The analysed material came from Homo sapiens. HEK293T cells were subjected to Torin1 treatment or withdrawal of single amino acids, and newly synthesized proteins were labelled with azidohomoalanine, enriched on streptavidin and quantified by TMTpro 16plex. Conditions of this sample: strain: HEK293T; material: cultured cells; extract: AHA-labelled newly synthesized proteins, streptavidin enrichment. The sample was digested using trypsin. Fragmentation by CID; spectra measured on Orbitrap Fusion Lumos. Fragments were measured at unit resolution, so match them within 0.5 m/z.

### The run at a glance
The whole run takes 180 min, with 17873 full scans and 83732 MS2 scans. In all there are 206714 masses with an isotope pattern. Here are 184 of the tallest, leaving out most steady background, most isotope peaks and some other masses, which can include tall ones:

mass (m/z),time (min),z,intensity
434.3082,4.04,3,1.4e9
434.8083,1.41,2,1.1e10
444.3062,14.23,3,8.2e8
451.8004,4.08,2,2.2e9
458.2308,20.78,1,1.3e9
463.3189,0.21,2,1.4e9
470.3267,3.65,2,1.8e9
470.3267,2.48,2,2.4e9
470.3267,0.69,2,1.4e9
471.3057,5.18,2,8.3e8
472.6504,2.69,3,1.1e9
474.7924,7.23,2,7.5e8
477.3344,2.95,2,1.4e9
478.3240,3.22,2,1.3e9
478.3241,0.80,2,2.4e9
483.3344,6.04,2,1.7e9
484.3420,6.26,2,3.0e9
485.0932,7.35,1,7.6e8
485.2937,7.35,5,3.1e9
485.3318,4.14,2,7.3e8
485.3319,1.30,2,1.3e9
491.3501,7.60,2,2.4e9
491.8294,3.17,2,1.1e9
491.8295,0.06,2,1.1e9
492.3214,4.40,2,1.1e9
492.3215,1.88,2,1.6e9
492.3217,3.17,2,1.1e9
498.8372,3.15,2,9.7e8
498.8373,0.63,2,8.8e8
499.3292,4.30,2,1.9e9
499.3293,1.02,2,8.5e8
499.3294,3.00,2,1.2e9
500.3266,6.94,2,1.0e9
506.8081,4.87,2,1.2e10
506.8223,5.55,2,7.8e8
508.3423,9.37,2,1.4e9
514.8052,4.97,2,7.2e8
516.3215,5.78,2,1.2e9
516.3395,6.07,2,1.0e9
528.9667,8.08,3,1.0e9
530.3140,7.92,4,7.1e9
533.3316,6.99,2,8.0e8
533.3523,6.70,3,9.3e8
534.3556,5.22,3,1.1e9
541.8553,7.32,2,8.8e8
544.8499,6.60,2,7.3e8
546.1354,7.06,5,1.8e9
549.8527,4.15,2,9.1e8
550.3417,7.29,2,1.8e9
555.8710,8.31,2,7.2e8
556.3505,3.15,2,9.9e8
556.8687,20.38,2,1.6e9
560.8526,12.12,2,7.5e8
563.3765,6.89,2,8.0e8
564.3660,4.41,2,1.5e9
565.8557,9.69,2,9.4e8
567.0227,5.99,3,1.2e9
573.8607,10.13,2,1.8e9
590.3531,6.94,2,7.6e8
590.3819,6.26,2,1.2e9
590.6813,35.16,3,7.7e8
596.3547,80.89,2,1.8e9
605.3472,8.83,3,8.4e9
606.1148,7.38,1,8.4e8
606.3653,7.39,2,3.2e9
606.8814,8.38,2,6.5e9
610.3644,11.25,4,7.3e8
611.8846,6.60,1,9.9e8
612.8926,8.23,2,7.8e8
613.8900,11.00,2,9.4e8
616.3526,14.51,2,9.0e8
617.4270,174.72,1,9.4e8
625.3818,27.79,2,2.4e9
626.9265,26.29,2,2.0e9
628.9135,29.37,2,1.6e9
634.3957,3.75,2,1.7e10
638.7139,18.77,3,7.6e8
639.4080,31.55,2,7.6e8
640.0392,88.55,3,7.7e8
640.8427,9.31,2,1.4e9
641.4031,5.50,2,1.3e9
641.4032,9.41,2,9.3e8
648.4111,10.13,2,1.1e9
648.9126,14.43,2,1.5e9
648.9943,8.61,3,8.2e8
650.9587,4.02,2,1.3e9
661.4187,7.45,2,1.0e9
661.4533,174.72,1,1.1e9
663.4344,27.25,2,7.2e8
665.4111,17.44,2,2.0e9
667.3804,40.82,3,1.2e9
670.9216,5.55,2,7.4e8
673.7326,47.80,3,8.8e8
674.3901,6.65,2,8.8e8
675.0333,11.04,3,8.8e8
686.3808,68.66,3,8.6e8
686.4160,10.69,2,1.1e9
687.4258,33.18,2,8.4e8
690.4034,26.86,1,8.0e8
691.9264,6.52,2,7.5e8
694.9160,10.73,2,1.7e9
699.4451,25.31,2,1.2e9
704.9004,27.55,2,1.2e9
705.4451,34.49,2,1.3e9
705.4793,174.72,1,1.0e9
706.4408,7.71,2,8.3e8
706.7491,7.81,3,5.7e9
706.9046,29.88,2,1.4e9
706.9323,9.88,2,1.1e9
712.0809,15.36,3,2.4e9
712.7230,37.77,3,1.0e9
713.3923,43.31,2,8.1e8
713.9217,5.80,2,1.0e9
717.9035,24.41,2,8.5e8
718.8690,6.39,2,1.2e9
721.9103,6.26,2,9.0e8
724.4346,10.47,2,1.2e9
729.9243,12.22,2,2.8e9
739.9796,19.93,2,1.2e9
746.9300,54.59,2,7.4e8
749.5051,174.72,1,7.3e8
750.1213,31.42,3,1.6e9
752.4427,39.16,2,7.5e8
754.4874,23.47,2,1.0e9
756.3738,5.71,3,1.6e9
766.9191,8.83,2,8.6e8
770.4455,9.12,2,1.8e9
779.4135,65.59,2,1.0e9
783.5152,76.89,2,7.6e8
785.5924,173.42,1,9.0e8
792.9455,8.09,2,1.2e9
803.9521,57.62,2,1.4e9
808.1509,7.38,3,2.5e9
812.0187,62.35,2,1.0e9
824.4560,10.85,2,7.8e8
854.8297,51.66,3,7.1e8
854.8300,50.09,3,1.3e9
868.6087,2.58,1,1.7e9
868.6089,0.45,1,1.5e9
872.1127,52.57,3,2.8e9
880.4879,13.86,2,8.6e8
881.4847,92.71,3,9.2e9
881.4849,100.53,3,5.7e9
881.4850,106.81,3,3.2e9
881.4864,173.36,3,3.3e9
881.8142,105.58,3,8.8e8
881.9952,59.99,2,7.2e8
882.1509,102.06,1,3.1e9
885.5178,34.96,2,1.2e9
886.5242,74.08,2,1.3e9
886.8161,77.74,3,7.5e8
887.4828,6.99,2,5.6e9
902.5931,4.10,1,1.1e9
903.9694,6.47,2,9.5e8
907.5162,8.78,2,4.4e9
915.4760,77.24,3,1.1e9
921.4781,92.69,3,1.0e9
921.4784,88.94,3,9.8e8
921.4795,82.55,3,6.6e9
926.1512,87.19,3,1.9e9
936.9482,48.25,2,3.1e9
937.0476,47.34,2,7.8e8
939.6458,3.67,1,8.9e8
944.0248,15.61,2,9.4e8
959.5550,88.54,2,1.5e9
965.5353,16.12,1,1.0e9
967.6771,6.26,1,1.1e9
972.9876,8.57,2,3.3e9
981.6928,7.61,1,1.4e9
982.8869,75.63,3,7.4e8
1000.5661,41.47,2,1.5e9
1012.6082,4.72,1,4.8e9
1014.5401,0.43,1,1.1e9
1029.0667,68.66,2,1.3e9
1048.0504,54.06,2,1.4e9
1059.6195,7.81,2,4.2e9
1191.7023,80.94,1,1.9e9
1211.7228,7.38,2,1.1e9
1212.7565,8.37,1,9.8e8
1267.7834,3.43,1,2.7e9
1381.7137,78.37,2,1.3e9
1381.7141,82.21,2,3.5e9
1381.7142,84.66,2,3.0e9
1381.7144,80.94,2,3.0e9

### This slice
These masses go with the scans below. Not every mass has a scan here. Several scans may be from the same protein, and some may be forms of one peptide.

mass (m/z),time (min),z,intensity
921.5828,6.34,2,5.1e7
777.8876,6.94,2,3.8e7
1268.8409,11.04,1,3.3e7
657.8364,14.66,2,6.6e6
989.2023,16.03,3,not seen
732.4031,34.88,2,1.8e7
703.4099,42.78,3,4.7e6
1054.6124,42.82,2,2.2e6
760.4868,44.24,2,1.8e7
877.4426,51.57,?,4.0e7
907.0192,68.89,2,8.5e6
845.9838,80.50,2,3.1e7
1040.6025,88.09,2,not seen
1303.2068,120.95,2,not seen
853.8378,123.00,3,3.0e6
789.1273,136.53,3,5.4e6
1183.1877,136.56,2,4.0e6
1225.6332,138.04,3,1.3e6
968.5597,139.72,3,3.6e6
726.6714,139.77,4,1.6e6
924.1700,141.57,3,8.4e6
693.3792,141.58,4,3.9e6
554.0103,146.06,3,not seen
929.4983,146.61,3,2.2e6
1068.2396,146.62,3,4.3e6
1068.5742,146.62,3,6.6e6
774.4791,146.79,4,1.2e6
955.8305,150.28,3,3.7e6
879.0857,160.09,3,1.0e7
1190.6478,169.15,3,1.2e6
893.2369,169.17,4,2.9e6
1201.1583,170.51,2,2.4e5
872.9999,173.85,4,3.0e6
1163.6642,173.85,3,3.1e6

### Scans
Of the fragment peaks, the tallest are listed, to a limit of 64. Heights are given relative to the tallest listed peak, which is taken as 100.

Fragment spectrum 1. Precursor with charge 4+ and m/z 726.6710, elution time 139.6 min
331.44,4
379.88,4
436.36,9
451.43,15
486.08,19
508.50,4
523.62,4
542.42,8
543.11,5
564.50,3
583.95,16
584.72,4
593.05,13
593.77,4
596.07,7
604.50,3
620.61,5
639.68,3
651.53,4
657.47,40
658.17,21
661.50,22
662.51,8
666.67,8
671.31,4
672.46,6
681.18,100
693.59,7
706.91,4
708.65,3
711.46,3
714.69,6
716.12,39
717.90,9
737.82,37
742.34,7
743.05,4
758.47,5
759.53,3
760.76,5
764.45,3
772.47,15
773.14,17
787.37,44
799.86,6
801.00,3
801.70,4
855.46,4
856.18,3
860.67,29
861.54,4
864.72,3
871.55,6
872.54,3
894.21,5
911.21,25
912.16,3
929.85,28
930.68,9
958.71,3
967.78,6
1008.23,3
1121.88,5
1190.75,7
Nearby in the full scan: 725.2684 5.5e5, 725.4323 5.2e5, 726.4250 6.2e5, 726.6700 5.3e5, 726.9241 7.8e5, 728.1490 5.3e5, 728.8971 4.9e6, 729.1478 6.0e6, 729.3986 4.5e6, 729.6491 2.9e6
Fragment matches:
- y1, 451.43
- y9++, 681.18
- y10++, 737.82
- y11++, 787.37
- y12++, 860.67
- y13++, 911.21
- y14++, 967.78
- b6++, 436.36
- b8++, 542.42
- b9++, 593.05
- b10++, 666.67
- b11++, 716.12
- b12++, 772.47
- b10-H2O++, 657.47
- b7++ or y10-H2O+++, 486.08
Matches:
* (tmtpro)-ANNPGIVLTFVLPTEQFHLGK(tmtpro) - near certain
Source protein: Probable ATP-dependent RNA helicase DDX56 (DDX56, Q9NY93)

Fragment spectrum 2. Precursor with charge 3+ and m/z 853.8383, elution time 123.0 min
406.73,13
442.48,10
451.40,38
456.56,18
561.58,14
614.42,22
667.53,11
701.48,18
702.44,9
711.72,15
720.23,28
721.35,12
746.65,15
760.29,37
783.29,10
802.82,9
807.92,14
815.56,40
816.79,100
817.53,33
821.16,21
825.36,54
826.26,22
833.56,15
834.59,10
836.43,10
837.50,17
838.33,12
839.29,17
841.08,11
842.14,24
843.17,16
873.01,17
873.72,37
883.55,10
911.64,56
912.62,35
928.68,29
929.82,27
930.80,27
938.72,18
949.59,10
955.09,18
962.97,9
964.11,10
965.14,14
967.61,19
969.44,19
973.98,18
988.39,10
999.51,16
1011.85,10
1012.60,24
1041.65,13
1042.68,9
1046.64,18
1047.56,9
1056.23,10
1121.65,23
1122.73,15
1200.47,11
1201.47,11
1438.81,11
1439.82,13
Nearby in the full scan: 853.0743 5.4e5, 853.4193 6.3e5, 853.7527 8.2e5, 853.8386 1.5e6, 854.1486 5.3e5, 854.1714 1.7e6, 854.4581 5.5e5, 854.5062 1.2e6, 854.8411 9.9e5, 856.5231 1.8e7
Fragment matches:
- y1, 451.40
- y2, 614.42
- y3, 701.48
- y4, 815.56
- y5, 928.68
- y6, 1041.65
- y9, 1438.81
- y9++, 720.23
- y11++, 825.36
- b5++, 406.73
- b6, 911.64
- b6++, 456.56
- b8++, 561.58
- b11++, 760.29
- b12++, 816.79
- b13++, 873.01
- b15++, 973.98
- y3 13C, 702.44
- b6 13C, 912.62
- y6 13C, 1042.68
Matches:
* (tmtpro)-LLSHGVPLPNWLINSYK(tmtpro) - near certain
Source protein: Nuclear pore complex protein Nup160 (NUP160, Q12769)

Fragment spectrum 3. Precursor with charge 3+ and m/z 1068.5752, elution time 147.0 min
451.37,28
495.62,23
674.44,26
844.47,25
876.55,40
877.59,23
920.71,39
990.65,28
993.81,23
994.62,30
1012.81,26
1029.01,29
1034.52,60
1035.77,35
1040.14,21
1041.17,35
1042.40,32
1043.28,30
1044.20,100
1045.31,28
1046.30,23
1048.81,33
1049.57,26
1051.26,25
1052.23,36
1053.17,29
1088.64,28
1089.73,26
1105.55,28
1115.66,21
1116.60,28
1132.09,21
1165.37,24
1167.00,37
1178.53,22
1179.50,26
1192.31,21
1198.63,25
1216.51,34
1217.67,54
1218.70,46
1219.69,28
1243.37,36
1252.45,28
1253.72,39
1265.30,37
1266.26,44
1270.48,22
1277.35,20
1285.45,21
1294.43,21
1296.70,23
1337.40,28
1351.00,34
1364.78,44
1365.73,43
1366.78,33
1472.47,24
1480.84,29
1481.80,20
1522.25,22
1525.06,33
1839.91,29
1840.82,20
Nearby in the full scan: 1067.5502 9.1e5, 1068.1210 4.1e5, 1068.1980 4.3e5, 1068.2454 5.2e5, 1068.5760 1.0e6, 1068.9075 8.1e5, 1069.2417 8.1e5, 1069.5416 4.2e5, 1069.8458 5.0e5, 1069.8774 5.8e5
Fragment matches:
- y6, 674.44
- y10, 1116.60
- y11, 1253.72
- y13, 1480.84
- y16, 1839.91
- y16++, 920.71
- b5, 876.55
- b7, 1088.64
- b8, 1217.67
- b9, 1364.78
- b17++, 1167.00
- b18++, 1216.51
- b20++, 1294.43
- b21++, 1351.00
- y22-H2O++, 1277.35
- b15-H2O++, 1035.77
- b20-H2O++, 1285.45
- b5 13C, 877.59
- b8 13C, 1218.70
- b9 13C, 1365.73
- y13 13C, 1481.80
- y16 13C, 1840.82
Matches:
* (tmtpro)-SQLQDLVEFPYVNLHN(deam)EVVGIIESR - likely
* (tmtpro)-SQLQDLVEFPYVN(deam)LHNEVVGIIESR - long shot
Positional isomers that this scan does not fully resolve.
Source protein: Nuclear pore complex protein Nup160 (NUP160, Q12769)

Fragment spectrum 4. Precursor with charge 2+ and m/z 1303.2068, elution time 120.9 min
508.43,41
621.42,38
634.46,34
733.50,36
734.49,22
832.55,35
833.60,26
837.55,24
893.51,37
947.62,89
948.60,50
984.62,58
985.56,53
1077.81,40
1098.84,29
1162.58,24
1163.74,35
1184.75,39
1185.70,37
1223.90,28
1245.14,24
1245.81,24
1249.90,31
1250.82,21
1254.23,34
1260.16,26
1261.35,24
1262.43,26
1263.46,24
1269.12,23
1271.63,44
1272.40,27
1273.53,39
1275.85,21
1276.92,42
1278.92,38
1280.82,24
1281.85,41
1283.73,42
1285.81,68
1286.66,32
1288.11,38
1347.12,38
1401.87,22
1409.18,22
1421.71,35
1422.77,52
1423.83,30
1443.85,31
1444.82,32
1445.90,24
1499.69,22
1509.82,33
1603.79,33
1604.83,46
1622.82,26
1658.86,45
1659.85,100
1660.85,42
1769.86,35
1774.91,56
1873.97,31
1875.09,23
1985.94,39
Fragment matches:
- y2, 508.43
- y3, 621.42
- y5, 837.55
- y6, 984.62
- y8, 1184.75
- y10, 1443.85
- y12, 1658.86
- b3, 634.46
- b4, 733.50
- b5, 832.55
- b6, 947.62
- b8, 1162.58
- b10, 1421.71
- y17-H2O++, 1098.84
- b9-H2O, 1275.85
- b4 13C, 734.49
- b6 13C, 948.60
- y10 13C, 1444.82
Matches:
* (tmtpro)-SELVVDSQMQSIFTDIGK(tmtpro) - near certain
Source protein: Nuclear pore complex protein Nup160 (NUP160, Q12769)

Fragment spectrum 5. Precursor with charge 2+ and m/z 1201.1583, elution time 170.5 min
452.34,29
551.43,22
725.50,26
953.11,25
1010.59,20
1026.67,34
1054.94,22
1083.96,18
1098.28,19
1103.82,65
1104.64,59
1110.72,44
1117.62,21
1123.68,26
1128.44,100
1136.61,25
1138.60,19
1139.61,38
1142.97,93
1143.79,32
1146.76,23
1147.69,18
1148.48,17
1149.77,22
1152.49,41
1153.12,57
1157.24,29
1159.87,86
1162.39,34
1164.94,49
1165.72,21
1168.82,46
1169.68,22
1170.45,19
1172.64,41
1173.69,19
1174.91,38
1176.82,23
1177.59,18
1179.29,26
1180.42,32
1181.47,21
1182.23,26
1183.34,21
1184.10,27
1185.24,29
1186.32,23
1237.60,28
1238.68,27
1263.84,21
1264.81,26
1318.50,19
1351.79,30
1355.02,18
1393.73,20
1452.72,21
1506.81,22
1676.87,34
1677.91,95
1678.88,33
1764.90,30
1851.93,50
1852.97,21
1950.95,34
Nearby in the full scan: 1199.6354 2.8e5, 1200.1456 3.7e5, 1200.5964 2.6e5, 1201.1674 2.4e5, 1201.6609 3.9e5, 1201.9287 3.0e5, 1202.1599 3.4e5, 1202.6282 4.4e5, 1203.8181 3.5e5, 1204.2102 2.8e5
Fragment matches:
- y9, 1138.60
- y10, 1237.60
- y14, 1676.87
- b1, 452.34
- b2, 551.43
- b4, 725.50
- b8, 1164.94
- b9, 1263.84
- b8-H2O, 1146.76
- a8, 1136.61
- y10 13C, 1238.68
Matches:
* (tmtpro)-FVSSPQTIVELFFQEVAR - very likely
Source protein: Nuclear pore complex protein Nup160 (NUP160, Q12769)

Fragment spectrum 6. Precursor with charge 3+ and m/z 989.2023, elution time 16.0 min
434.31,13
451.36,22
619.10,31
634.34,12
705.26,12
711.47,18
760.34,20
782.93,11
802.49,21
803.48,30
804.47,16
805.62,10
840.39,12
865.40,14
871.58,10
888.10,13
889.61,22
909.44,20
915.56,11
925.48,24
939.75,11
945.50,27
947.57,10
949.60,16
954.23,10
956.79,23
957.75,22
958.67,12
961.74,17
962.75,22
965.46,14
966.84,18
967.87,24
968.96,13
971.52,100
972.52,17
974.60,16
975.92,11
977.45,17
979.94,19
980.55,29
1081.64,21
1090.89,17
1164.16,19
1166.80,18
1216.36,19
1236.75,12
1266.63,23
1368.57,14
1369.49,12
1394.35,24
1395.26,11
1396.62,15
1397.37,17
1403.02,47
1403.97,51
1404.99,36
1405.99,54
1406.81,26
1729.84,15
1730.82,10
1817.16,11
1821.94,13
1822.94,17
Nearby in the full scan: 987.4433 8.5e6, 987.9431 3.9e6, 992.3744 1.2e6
Fragment matches:
- y1, 451.36
- y5, 915.56
- y12, 1729.84
- y12++, 865.40
- y15++, 1166.80
- y16++, 1216.36
- y17++, 1266.63
- b3, 634.34
- b4, 705.26
- b6, 1236.75
- b6++, 619.10
- b9++, 782.93
- b10++, 840.39
- b12++, 961.74
- b14++, 1090.89
- b15++, 1164.16
- b11-H2O++, 888.10
- b1 or y1-NH3, 434.31
- y13++ or b14-H2O++, 1081.64
- y12 13C, 1730.82
Matches:
* (tmtpro)-ETVAVK(tmtpro)PTEN(deam)NEEEFTSK(tmtpro) - toss-up
* (tmtpro)-ETVAVK(tmtpro)PTENN(deam)EEEFTSK(tmtpro) - long shot
Positional isomers that this scan does not fully resolve.
Source protein: Eukaryotic translation initiation factor 5B (EIF5B, O60841)

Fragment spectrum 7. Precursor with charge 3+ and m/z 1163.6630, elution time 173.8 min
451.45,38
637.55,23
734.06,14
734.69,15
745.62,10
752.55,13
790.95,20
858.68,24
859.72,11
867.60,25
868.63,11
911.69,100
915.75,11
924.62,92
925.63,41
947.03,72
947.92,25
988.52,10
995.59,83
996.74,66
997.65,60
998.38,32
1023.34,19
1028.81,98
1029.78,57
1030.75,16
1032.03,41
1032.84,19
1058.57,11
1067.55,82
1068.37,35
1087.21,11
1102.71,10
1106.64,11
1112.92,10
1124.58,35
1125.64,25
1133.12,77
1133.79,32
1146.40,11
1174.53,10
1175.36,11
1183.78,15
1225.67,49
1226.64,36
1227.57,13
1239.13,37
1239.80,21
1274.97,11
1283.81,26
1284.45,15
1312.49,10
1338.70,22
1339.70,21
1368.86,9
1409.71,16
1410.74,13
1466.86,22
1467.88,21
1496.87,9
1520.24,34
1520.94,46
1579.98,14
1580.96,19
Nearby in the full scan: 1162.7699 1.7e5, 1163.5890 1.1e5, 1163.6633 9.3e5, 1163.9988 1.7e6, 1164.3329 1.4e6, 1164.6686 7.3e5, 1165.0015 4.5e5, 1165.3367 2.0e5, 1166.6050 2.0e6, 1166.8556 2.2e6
Fragment matches:
- y1, 451.45
- y2, 637.55
- y3, 752.55
- y4, 867.60
- y5, 924.62
- y6, 995.59
- y7, 1124.58
- y8, 1225.67
- y9, 1338.70
- y10, 1409.71
- y11, 1496.87
- b4, 745.62
- b5, 858.68
- b6, 915.75
- b7, 1028.81
- b11, 1466.86
- b12, 1579.98
- b15++, 947.03
- b19++, 1133.12
- b26++, 1520.24
- y7-H2O, 1106.64
- b17-H2O++, 1032.03
- b18-H2O++, 1067.55
- b21-H2O++, 1239.13
- b20-H2O++ or y19-NH3++, 1174.53
- b5 13C, 859.72
- y4 13C, 868.63
- y5 13C, 925.63
- y6 13C, 996.74
- b7 13C, 1029.78
- y8 13C, 1226.64
- y9 13C, 1339.70
- y10 13C, 1410.74
- b11 13C, 1467.88
Matches:
* (tmtpro)-LLDVIGLPELVIQLATSAITEAGDDWK(tmtpro) - near certain
Source protein: Nuclear pore complex protein Nup160 (NUP160, Q12769)

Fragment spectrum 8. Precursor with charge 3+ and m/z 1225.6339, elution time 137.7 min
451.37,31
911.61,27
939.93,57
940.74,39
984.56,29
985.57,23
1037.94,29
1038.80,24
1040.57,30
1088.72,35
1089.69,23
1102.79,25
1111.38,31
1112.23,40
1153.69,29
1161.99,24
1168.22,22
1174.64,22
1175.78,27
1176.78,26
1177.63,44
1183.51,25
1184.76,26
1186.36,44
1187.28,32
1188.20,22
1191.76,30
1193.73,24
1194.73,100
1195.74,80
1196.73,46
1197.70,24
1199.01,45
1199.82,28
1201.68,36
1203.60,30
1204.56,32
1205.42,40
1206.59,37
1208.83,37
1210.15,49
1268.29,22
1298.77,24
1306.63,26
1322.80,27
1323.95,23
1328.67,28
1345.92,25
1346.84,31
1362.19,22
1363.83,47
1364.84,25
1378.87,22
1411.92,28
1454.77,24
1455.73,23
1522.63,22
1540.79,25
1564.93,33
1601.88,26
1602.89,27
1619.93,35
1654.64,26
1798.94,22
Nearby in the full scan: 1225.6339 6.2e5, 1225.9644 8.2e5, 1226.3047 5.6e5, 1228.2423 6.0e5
Fragment matches:
- y8, 984.56
- y10, 1194.73
- y12, 1454.77
- y13, 1601.88
- y20++, 1177.63
- b13++, 939.93
- b15++, 1037.94
- b16++, 1111.38
- y11-NH3, 1306.63
- b7-H2O, 1204.56
- y8 13C, 985.57
- y10 13C, 1195.74
- y12 13C, 1455.73
- y13 13C, 1602.89
Matches:
* (tmtpro)-YINFEHNVAGQWNPVFMQ(deam)PLPEEEIVIR - long shot
* (tmtpro)-YINFEHNVAGQWN(deam)PVFMQPLPEEEIVIR - long shot
* (tmtpro)-YINFEHNVAGQ(deam)WNPVFMQPLPEEEIVIR - long shot
* (tmtpro)-YINFEHNVAGQWNPVFMQPLPEEEIVIR at M+1 - long shot
Source protein: Nuclear pore complex protein Nup160 (NUP160, Q12769), if the peptide is right

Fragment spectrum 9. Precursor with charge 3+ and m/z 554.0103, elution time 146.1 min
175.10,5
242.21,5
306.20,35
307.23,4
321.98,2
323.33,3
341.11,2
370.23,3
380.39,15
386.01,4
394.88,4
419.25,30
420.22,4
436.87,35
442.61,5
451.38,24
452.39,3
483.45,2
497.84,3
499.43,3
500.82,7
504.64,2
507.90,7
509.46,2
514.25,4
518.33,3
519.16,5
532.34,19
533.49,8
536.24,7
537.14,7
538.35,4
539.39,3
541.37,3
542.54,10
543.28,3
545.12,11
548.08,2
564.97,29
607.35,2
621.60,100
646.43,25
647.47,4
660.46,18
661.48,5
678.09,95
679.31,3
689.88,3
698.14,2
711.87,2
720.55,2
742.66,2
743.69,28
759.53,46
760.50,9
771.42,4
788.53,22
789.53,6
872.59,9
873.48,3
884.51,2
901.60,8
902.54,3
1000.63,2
Fragment matches:
- y1, 175.10
- y2, 306.20
- y3, 419.25
- y4, 532.34
- y5, 660.46
- y6, 788.53
- y6++, 394.88
- y7, 901.60
- y7++, 451.38
- y8++, 507.90
- b3, 646.43
- b4, 759.53
- b4++, 380.39
- b5, 872.59
- b5++, 436.87
- b6, 1000.63
- b6++, 500.82
- b8++, 621.60
- b9++, 678.09
- b10++, 743.69
- b3 13C, 647.47
- y5 13C, 661.48
- b4 13C, 760.50
- y6 13C, 789.53
- b5 13C, 873.48
- y7 13C, 902.54
Matches:
* (tmtpro)-DLLILQQLLMR - near certain
Source protein: Nuclear pore complex protein Nup160 (NUP160, Q12769)

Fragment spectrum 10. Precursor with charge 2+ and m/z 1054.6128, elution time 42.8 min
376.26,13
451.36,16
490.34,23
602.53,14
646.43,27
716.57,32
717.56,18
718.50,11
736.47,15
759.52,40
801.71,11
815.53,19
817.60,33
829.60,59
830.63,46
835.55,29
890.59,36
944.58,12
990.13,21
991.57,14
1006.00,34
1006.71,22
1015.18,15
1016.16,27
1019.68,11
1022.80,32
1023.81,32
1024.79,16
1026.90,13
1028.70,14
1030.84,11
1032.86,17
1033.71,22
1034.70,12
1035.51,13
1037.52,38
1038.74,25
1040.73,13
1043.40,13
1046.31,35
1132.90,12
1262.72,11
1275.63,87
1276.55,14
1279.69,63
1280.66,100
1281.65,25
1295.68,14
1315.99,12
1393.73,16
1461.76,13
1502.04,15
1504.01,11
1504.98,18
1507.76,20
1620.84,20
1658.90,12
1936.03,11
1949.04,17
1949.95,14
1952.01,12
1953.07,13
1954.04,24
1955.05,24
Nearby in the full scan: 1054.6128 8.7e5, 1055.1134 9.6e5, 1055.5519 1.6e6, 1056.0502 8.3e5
Fragment matches:
- y1, 451.36
- y10, 1279.69
- b1, 376.26
- b3, 602.53
- b4, 716.57
- b5, 829.60
- y10-NH3, 1262.72
- b10-H2O, 1295.68
- a5 or y13-H2O++, 801.71
- b4 13C, 717.56
Matches:
* (tmtpro)-ALLNLPGTQTSGEAK(tmtpro) - very likely
Source protein: Target of EGR1 protein 1 (TOE1, Q96GM8)

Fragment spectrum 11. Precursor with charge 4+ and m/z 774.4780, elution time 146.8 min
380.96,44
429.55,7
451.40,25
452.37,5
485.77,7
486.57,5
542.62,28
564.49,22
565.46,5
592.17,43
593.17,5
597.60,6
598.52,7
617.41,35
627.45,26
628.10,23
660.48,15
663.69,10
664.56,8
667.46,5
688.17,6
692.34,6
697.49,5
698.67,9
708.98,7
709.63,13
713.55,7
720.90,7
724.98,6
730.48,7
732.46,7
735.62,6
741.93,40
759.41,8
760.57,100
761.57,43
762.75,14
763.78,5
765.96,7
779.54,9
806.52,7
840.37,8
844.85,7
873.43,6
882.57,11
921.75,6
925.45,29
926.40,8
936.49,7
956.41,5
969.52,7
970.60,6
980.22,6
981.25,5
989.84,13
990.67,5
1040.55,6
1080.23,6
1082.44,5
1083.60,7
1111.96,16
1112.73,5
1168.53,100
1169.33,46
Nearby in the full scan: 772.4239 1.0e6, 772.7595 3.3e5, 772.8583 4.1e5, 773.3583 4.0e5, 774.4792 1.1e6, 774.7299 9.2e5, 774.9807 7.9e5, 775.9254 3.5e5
Fragment matches:
- y1, 451.40
- y2, 564.49
- y3, 663.69
- y10++, 921.75
- y15+++, 779.54
- b8++, 542.62
- b9++, 592.17
- b10++, 627.45
- b11++, 708.98
- b12++, 925.45
- b13++, 989.84
- b15++, 1111.96
- y4++ or b5++, 380.96
- y4 or b5, 760.57
- y15++ or b16++, 1168.53
- y1 13C, 452.37
- y2 13C, 565.46
Matches:
* (tmtpro)-TLAGLPLLVAYK(tmtpro)EDEIPVLK(tmtpro) - near certain
Source protein: Eukaryotic translation initiation factor 5B (EIF5B, O60841)

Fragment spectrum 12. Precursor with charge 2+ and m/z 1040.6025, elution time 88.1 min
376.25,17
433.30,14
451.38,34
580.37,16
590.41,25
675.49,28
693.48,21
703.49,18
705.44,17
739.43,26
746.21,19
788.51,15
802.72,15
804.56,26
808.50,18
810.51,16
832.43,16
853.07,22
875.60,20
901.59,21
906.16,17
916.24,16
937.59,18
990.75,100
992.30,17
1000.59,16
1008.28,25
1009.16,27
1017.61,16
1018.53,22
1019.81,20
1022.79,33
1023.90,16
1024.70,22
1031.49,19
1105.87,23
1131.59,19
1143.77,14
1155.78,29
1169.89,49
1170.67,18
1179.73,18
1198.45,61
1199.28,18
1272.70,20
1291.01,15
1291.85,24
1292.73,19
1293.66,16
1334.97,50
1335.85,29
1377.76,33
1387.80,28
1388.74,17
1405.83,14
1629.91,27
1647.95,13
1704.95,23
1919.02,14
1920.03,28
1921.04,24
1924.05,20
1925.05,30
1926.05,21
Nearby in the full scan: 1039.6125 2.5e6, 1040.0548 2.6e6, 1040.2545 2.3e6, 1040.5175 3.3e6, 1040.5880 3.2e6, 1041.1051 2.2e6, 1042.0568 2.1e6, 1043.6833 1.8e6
Fragment matches:
- y1, 451.38
- y2, 580.37
- y3, 693.48
- y4, 808.50
- y5, 937.59
- y7, 1179.73
- y7++, 590.41
- y9, 1405.83
- y9++, 703.49
- y11, 1647.95
- b1, 433.30
- b3, 675.49
- b4, 788.51
- b5, 901.59
- b7, 1143.77
- b8, 1272.70
- b9, 1387.80
- b11, 1629.91
- p-H2O++, 1031.49
- b9 13C, 1388.74
Matches:
* (tmtpro)-QIEILELEDLEK(tmtpro) - near certain
Source protein: Nuclear pore complex protein Nup160 (NUP160, Q12769)

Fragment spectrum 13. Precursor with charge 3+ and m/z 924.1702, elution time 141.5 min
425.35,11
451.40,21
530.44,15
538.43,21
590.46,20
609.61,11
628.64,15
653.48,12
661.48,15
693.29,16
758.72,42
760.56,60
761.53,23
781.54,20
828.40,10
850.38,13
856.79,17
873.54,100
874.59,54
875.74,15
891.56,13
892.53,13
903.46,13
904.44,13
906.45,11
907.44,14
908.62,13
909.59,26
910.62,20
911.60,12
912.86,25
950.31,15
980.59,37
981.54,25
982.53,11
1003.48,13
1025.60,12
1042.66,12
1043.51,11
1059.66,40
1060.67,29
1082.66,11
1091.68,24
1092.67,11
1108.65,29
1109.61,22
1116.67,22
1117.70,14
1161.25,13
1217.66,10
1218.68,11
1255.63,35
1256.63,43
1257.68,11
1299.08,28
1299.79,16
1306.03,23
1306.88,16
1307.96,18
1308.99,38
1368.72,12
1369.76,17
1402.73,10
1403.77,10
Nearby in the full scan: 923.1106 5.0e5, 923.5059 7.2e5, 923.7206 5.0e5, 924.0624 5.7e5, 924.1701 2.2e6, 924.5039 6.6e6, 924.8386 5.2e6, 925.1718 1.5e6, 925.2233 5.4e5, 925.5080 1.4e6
Fragment matches:
- y3, 425.35
- y4, 538.43
- y5, 653.48
- y6, 781.54
- y7, 909.59
- y8, 980.59
- y9, 1108.65
- y10, 1255.63
- y10++, 628.64
- y11, 1368.72
- y15++, 856.79
- b3, 590.46
- b4, 661.48
- b5, 760.56
- b6, 873.54
- b8, 1116.67
- b9, 1217.66
- b11, 1402.73
- b12++, 758.72
- b21++, 1299.08
- y7-H2O, 891.56
- y7-NH3, 892.53
- b7 or b17++, 1059.66
- b5 13C, 761.53
- b6 13C, 874.59
- y8 13C, 981.54
- y9 13C, 1109.61
- b8 13C, 1117.70
- b11 13C, 1403.77
Matches:
* (tmtpro)-LGDAVIWGTGQLFQAQQDLLHR - near certain
Source protein: Nuclear pore complex protein Nup160 (NUP160, Q12769)

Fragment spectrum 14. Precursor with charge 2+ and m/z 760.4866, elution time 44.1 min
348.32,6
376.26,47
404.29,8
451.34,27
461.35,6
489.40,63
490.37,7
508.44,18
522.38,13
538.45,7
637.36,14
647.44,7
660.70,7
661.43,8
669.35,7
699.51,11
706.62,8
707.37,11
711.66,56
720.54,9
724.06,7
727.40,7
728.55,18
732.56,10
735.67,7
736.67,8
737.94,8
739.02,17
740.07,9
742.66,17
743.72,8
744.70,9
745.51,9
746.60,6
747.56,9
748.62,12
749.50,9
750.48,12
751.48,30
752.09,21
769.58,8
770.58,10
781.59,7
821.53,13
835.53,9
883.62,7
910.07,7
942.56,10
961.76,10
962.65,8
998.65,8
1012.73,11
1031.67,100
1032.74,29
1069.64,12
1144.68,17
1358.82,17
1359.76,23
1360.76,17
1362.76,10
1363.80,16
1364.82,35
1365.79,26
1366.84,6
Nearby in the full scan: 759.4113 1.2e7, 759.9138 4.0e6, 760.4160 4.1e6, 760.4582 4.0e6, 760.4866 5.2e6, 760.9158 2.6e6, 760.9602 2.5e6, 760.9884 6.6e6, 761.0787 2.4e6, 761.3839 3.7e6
Fragment matches:
- y1, 451.34
- y2, 508.44
- y3, 637.36
- y4, 750.48
- y5, 821.53
- y7, 1031.67
- y8, 1144.68
- b1, 376.26
- b2, 489.40
- b4, 699.51
- b5, 770.58
- b6, 883.62
- b7, 1012.73
- b8, 1069.64
- a1, 348.32
- a2, 461.35
- p-H2O++, 751.48
- y7 13C, 1032.74
Matches:
* (tmtpro)-AIPLALEGK(tmtpro) - near certain
Source protein: Probable ATP-dependent RNA helicase DDX56 (DDX56, Q9NY93)

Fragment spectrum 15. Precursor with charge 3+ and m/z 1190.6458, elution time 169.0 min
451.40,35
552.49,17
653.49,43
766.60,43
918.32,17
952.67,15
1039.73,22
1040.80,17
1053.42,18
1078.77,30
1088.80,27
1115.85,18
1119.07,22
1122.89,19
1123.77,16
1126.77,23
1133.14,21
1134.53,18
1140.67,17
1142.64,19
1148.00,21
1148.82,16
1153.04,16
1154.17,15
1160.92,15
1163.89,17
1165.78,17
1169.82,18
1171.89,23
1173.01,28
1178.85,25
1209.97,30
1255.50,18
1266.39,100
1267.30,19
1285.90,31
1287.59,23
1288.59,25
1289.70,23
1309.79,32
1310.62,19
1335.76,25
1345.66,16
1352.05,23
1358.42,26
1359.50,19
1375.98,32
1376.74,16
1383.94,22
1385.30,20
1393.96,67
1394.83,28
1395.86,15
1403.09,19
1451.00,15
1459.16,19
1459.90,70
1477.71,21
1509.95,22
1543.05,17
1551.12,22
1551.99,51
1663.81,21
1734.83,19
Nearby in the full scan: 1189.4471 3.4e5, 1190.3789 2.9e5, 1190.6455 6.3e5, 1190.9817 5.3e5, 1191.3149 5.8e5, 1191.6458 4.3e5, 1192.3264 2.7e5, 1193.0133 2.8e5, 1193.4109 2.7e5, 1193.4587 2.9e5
Fragment matches:
- y1, 451.40
- y2, 552.49
- y3, 653.49
- y4, 766.60
- y6, 952.67
- y7, 1039.73
- b8, 1078.77
- b12, 1477.71
- b13, 1663.81
- b14, 1734.83
- b17++, 1053.42
- b18++, 1088.80
- b20++, 1209.97
- b21++, 1266.39
- b22++, 1309.79
- b24++, 1403.09
- b26++, 1509.95
- b24-H2O++, 1393.96
- y7 13C, 1040.80
Matches:
* (tmtpro)-LQFGGEAAQAEAWAWLAANQLSSVITTK(tmtpro) - very likely
Source protein: Nuclear pore complex protein Nup160 (NUP160, Q12769)

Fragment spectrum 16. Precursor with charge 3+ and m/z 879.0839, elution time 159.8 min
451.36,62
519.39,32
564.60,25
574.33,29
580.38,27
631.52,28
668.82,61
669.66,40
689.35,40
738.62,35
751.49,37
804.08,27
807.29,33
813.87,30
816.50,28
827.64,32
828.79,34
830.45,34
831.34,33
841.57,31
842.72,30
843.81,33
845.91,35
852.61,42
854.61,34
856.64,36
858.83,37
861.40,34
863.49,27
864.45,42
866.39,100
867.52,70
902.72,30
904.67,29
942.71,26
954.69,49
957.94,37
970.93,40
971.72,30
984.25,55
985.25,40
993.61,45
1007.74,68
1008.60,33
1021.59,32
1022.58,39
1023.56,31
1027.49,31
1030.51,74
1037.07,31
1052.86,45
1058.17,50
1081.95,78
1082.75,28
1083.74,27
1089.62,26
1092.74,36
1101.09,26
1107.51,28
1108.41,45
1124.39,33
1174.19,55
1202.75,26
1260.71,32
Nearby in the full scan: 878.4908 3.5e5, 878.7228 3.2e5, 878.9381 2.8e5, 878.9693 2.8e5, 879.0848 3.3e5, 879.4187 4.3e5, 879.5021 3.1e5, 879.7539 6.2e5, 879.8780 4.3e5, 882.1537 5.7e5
Fragment matches: nothing assigned
Matches: no peptide assigned

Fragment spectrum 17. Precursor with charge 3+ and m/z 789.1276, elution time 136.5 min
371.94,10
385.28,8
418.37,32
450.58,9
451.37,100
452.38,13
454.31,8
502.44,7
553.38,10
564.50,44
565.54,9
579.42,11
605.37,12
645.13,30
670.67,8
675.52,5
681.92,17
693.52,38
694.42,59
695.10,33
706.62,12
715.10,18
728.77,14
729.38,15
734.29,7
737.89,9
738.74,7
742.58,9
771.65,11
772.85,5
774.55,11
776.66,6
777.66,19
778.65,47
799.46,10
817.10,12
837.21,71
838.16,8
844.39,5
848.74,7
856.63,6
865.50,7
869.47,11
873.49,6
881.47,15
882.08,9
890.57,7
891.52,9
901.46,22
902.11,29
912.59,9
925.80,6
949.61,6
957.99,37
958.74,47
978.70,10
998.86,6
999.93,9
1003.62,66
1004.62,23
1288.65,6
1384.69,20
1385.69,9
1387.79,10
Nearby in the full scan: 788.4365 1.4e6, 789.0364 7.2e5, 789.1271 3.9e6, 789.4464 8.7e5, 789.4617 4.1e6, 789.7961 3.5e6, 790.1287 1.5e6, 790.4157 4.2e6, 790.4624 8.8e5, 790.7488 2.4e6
Fragment matches:
- y1, 451.37
- y2, 564.50
- y3, 693.52
- y5, 891.52
- y6, 978.70
- y10++, 681.92
- b1, 418.37
- b5, 890.57
- b6, 1003.62
- b6++, 502.44
- b8++, 579.42
- b9, 1288.65
- b9++, 645.13
- b10, 1387.79
- b10++, 694.42
- b11++, 737.89
- b13++, 837.21
- b14++, 901.46
- b15++, 957.99
- y3-H2O, 675.52
- y4-H2O, 774.55
- b12-H2O++, 778.65
- y1 13C, 452.38
- y2 13C, 565.54
- b6 13C, 1004.62
Matches:
* (tmtpro)-LPPYDIPGMVSVVELK(tmtpro) - near certain
Source protein: Nuclear pore complex protein Nup160 (NUP160, Q12769)

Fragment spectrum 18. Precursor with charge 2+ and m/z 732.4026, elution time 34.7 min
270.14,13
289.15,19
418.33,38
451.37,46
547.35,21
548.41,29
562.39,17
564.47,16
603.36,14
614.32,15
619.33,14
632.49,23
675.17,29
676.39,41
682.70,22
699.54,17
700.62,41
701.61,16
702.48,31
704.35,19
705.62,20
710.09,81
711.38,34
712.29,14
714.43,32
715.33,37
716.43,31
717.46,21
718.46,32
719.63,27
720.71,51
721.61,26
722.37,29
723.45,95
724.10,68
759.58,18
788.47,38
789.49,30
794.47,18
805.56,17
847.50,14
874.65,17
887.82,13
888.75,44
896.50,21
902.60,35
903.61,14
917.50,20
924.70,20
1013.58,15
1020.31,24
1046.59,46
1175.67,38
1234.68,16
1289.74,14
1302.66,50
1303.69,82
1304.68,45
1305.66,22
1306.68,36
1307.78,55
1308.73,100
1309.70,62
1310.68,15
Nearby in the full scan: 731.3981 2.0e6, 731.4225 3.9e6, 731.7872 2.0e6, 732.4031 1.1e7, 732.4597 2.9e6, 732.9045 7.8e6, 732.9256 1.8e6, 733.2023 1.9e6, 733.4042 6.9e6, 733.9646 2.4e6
Fragment matches:
- y2, 289.15
- y5, 562.39
- y7, 788.47
- y8, 917.50
- y9, 1046.59
- b2, 547.35
- b3, 676.39
- b4, 789.49
- b5, 902.60
- b8, 1175.67
- b9, 1289.74
- b1 or y3, 418.33
- p-H2O++, 723.45
- b5 13C, 903.61
Matches:
* (tmtpro)-IEELLSGENR - near certain
Source protein: Probable ATP-dependent RNA helicase DDX56 (DDX56, Q9NY93)

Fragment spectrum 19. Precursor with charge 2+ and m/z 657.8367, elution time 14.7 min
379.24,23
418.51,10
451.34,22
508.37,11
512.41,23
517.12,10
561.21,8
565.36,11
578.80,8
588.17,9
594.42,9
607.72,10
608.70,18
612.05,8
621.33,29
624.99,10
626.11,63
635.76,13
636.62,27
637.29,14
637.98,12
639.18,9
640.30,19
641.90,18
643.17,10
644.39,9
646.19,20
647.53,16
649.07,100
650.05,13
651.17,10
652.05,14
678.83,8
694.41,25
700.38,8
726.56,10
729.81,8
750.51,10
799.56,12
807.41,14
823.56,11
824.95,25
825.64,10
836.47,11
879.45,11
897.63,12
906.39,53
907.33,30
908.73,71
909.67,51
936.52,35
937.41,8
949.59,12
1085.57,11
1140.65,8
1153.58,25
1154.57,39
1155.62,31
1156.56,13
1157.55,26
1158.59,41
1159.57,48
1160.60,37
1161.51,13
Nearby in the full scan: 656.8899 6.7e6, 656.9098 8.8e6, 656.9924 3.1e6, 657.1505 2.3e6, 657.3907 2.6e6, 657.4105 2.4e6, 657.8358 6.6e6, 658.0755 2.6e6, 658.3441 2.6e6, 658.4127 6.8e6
Fragment matches:
- y3, 379.24
- y4, 508.37
- y5, 621.33
- y6, 750.51
- y7, 879.45
- b2, 565.36
- b3, 694.41
- b4, 807.41
- b5, 936.52
- b7, 1140.65
- p-H2O++, 649.07
- b5 13C, 937.41
Matches:
* (tmtpro)-MEEIEGFR - near certain
Source protein: Probable ATP-dependent RNA helicase DDX56 (DDX56, Q9NY93)

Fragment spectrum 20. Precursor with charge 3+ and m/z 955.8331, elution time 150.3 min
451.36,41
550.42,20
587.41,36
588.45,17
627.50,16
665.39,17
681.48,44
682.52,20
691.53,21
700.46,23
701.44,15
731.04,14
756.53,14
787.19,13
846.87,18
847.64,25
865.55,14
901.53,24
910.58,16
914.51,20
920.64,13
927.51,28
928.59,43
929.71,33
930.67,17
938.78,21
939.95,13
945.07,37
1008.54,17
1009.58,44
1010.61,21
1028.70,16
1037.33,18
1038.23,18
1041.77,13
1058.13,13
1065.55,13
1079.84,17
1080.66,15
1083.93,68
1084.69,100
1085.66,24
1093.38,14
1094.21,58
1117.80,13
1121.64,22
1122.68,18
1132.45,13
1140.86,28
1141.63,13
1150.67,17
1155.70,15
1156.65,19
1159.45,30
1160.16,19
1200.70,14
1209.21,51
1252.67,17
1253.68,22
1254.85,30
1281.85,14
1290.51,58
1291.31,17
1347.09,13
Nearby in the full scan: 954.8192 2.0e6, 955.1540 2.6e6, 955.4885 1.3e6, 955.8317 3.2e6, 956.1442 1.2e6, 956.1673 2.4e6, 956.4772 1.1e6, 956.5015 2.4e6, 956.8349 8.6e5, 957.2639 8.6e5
Fragment matches:
- y5, 587.41
- y6, 700.46
- y8, 927.51
- y10, 1155.70
- b3, 550.42
- b4, 665.39
- b7, 1008.54
- b8, 1121.64
- b9, 1252.67
- b17++, 1083.93
- y8-NH3, 910.58
- y5 13C, 588.45
- b8 13C, 1122.68
Matches:
* (tmtpro)-TSGDTLELMEESLDINLLNNAIR - very likely
Source protein: Nuclear pore complex protein Nup160 (NUP160, Q12769)

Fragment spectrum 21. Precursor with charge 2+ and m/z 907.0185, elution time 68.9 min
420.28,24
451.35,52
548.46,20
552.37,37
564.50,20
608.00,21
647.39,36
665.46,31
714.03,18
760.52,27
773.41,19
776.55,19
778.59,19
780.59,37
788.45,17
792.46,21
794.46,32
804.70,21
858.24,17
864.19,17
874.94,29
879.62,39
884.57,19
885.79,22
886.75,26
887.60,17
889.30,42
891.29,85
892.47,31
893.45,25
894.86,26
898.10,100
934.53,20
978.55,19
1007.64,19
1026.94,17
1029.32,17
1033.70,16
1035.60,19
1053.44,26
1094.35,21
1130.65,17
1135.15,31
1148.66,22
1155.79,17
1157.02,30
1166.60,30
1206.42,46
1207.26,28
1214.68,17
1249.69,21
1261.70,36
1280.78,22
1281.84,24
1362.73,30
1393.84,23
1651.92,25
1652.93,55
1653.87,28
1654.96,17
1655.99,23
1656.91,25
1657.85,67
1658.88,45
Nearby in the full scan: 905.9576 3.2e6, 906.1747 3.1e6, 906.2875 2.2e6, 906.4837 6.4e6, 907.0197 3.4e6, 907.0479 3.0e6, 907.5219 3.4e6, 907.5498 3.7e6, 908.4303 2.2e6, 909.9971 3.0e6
Fragment matches:
- y1, 451.35
- y2, 564.50
- y4, 780.59
- y7, 1166.60
- y8, 1281.84
- b3, 647.39
- b4, 760.52
- b6, 1033.70
- b8, 1249.69
- b9, 1362.73
- y6-H2O, 1035.60
- y7-H2O, 1148.66
- p-H2O++, 898.10
Matches:
* (tmtpro)-NLDLSWSELK(tmtpro) - near certain
Source protein: Nuclear pore complex protein Nup160 (NUP160, Q12769)

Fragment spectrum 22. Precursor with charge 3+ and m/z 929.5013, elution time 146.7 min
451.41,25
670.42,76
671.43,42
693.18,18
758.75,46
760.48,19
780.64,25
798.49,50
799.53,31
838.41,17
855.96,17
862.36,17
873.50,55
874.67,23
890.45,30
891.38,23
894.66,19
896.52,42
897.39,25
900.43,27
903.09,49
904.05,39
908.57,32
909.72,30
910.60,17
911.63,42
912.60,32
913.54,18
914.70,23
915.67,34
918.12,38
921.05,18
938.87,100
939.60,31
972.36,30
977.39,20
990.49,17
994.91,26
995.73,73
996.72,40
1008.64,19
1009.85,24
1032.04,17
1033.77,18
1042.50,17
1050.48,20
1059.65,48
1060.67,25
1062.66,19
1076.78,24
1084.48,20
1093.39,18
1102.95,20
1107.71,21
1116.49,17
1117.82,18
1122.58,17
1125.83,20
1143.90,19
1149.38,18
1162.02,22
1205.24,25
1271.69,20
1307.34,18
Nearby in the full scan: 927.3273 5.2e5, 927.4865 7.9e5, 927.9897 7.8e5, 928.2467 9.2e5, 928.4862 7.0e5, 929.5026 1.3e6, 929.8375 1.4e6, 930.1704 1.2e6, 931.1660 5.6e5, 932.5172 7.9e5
Fragment matches:
- y6, 670.42
- y7, 798.49
- y8, 911.63
- y15++, 855.96
- y19++, 1062.66
- b6, 890.45
- b7, 977.39
- b8, 1076.78
- b15++, 938.87
- b18++, 1107.71
- b5-NH3, 760.48
- y6 13C, 671.43
- y7 13C, 799.53
Matches:
* (tmtpro)-TGSINISVWDDVGNLIQPGDIIR - very likely

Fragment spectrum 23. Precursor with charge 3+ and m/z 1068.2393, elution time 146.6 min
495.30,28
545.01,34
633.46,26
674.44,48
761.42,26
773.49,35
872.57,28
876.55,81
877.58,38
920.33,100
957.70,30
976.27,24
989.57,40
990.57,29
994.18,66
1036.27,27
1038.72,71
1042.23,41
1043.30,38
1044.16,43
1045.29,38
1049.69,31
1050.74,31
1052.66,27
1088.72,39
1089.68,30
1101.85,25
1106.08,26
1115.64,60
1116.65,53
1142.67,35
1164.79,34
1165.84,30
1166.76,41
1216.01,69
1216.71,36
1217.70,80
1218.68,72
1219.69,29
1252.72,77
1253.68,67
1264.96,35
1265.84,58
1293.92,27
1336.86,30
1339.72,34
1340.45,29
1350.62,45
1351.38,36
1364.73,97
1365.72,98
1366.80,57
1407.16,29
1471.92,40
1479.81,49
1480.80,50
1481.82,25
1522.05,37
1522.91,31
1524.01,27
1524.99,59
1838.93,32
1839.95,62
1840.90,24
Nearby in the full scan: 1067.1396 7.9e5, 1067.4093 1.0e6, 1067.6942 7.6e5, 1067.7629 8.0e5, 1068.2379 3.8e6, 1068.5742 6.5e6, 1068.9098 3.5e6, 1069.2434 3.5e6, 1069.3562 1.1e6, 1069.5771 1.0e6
Fragment matches:
- y6, 674.44
- y7, 773.49
- y8, 872.57
- y10, 1115.64
- y11, 1252.72
- y12, 1365.72
- y13, 1479.81
- y16, 1838.93
- y16++, 920.33
- b3, 633.46
- b4, 761.42
- b5, 876.55
- b6, 989.57
- b6++, 495.30
- b7, 1088.72
- b8, 1217.70
- b9, 1364.73
- b14++, 976.27
- b16++, 1101.85
- b18++, 1216.01
- b20++, 1293.92
- b21++, 1350.62
- b22++, 1407.16
- a9, 1336.86
- b5 13C, 877.58
- b6 13C, 990.57
- b7 13C, 1089.68
- y10 13C, 1116.65
- b8 13C, 1218.68
- y11 13C, 1253.68
- y12 13C, 1366.80
- y13 13C, 1480.80
Matches:
* (tmtpro)-SQLQDLVEFPYVNLHNEVVGIIESR - near certain
Source protein: Nuclear pore complex protein Nup160 (NUP160, Q12769)

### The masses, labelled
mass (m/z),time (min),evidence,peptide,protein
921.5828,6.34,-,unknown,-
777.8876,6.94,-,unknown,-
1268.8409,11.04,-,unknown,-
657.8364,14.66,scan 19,(tmtpro)-MEEIEGFR,DDX56
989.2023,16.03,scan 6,(tmtpro)-ETVAVK(tmtpro)PTEN(deam)NEEEFTSK(tmtpro) (site uncertain),EIF5B
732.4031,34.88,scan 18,(tmtpro)-IEELLSGENR,DDX56
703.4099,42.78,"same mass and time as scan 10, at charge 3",(tmtpro)-ALLNLPGTQTSGEAK(tmtpro),TOE1
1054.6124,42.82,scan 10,(tmtpro)-ALLNLPGTQTSGEAK(tmtpro),TOE1
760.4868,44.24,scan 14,(tmtpro)-AIPLALEGK(tmtpro),DDX56
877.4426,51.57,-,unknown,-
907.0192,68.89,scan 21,(tmtpro)-NLDLSWSELK(tmtpro),NUP160
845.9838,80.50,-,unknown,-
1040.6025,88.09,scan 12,(tmtpro)-QIEILELEDLEK(tmtpro),NUP160
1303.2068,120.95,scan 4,(tmtpro)-SELVVDSQMQSIFTDIGK(tmtpro),NUP160
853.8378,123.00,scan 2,(tmtpro)-LLSHGVPLPNWLINSYK(tmtpro),NUP160
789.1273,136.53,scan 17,(tmtpro)-LPPYDIPGMVSVVELK(tmtpro),NUP160
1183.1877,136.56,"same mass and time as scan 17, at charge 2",(tmtpro)-LPPYDIPGMVSVVELK(tmtpro),NUP160
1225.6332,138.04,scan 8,(tmtpro)-YINFEHNVAGQWNPVFMQ(deam)PLPEEEIVIR (only a guess),"NUP160, if the peptide is right"
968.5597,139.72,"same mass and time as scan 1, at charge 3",(tmtpro)-ANNPGIVLTFVLPTEQFHLGK(tmtpro),DDX56
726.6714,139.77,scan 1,(tmtpro)-ANNPGIVLTFVLPTEQFHLGK(tmtpro),DDX56
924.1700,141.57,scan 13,(tmtpro)-LGDAVIWGTGQLFQAQQDLLHR,NUP160
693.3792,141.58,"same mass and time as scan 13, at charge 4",(tmtpro)-LGDAVIWGTGQLFQAQQDLLHR,NUP160
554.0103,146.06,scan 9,(tmtpro)-DLLILQQLLMR,NUP160
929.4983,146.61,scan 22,(tmtpro)-TGSINISVWDDVGNLIQPGDIIR,-
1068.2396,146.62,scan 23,(tmtpro)-SQLQDLVEFPYVNLHNEVVGIIESR,NUP160
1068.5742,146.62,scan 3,(tmtpro)-SQLQDLVEFPYVNLHN(deam)EVVGIIESR (site uncertain),NUP160
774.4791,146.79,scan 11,(tmtpro)-TLAGLPLLVAYK(tmtpro)EDEIPVLK(tmtpro),EIF5B
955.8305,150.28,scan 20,(tmtpro)-TSGDTLELMEESLDINLLNNAIR,NUP160
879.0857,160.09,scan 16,unknown,-
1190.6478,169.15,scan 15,(tmtpro)-LQFGGEAAQAEAWAWLAANQLSSVITTK(tmtpro),NUP160
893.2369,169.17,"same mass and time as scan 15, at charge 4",(tmtpro)-LQFGGEAAQAEAWAWLAANQLSSVITTK(tmtpro),NUP160
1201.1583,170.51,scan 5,(tmtpro)-FVSSPQTIVELFFQEVAR,NUP160
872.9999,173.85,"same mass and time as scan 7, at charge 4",(tmtpro)-LLDVIGLPELVIQLATSAITEAGDDWK(tmtpro),NUP160
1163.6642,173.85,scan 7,(tmtpro)-LLDVIGLPELVIQLATSAITEAGDDWK(tmtpro),NUP160

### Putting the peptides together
- Scans 1, 14, 18 and 19: 4 peptides of Probable ATP-dependent RNA helicase DDX56 (DDX56, Q9NY93). These scans cover residues 37-45, 379-409 and 420-427 of its 547 residues.
- Scans 2, 3, 4, 5, 7, 9, 12, 13, 15, 17, 20, 21 and 23: 12 peptides of Nuclear pore complex protein Nup160 (NUP160, Q12769). These scans cover residues 107-129, 175-192, 243-258, 486-495, 733-765, 815-832, 969-995, 1045-1069, 1174-1185, 1253-1280 and 1314-1330 of its 1436 residues. Scan 8 may belong here too.
- Scans 6 and 11: 2 peptides of Eukaryotic translation initiation factor 5B (EIF5B, O60841). These scans cover residues 77-94 and 941-960 of its 1220 residues.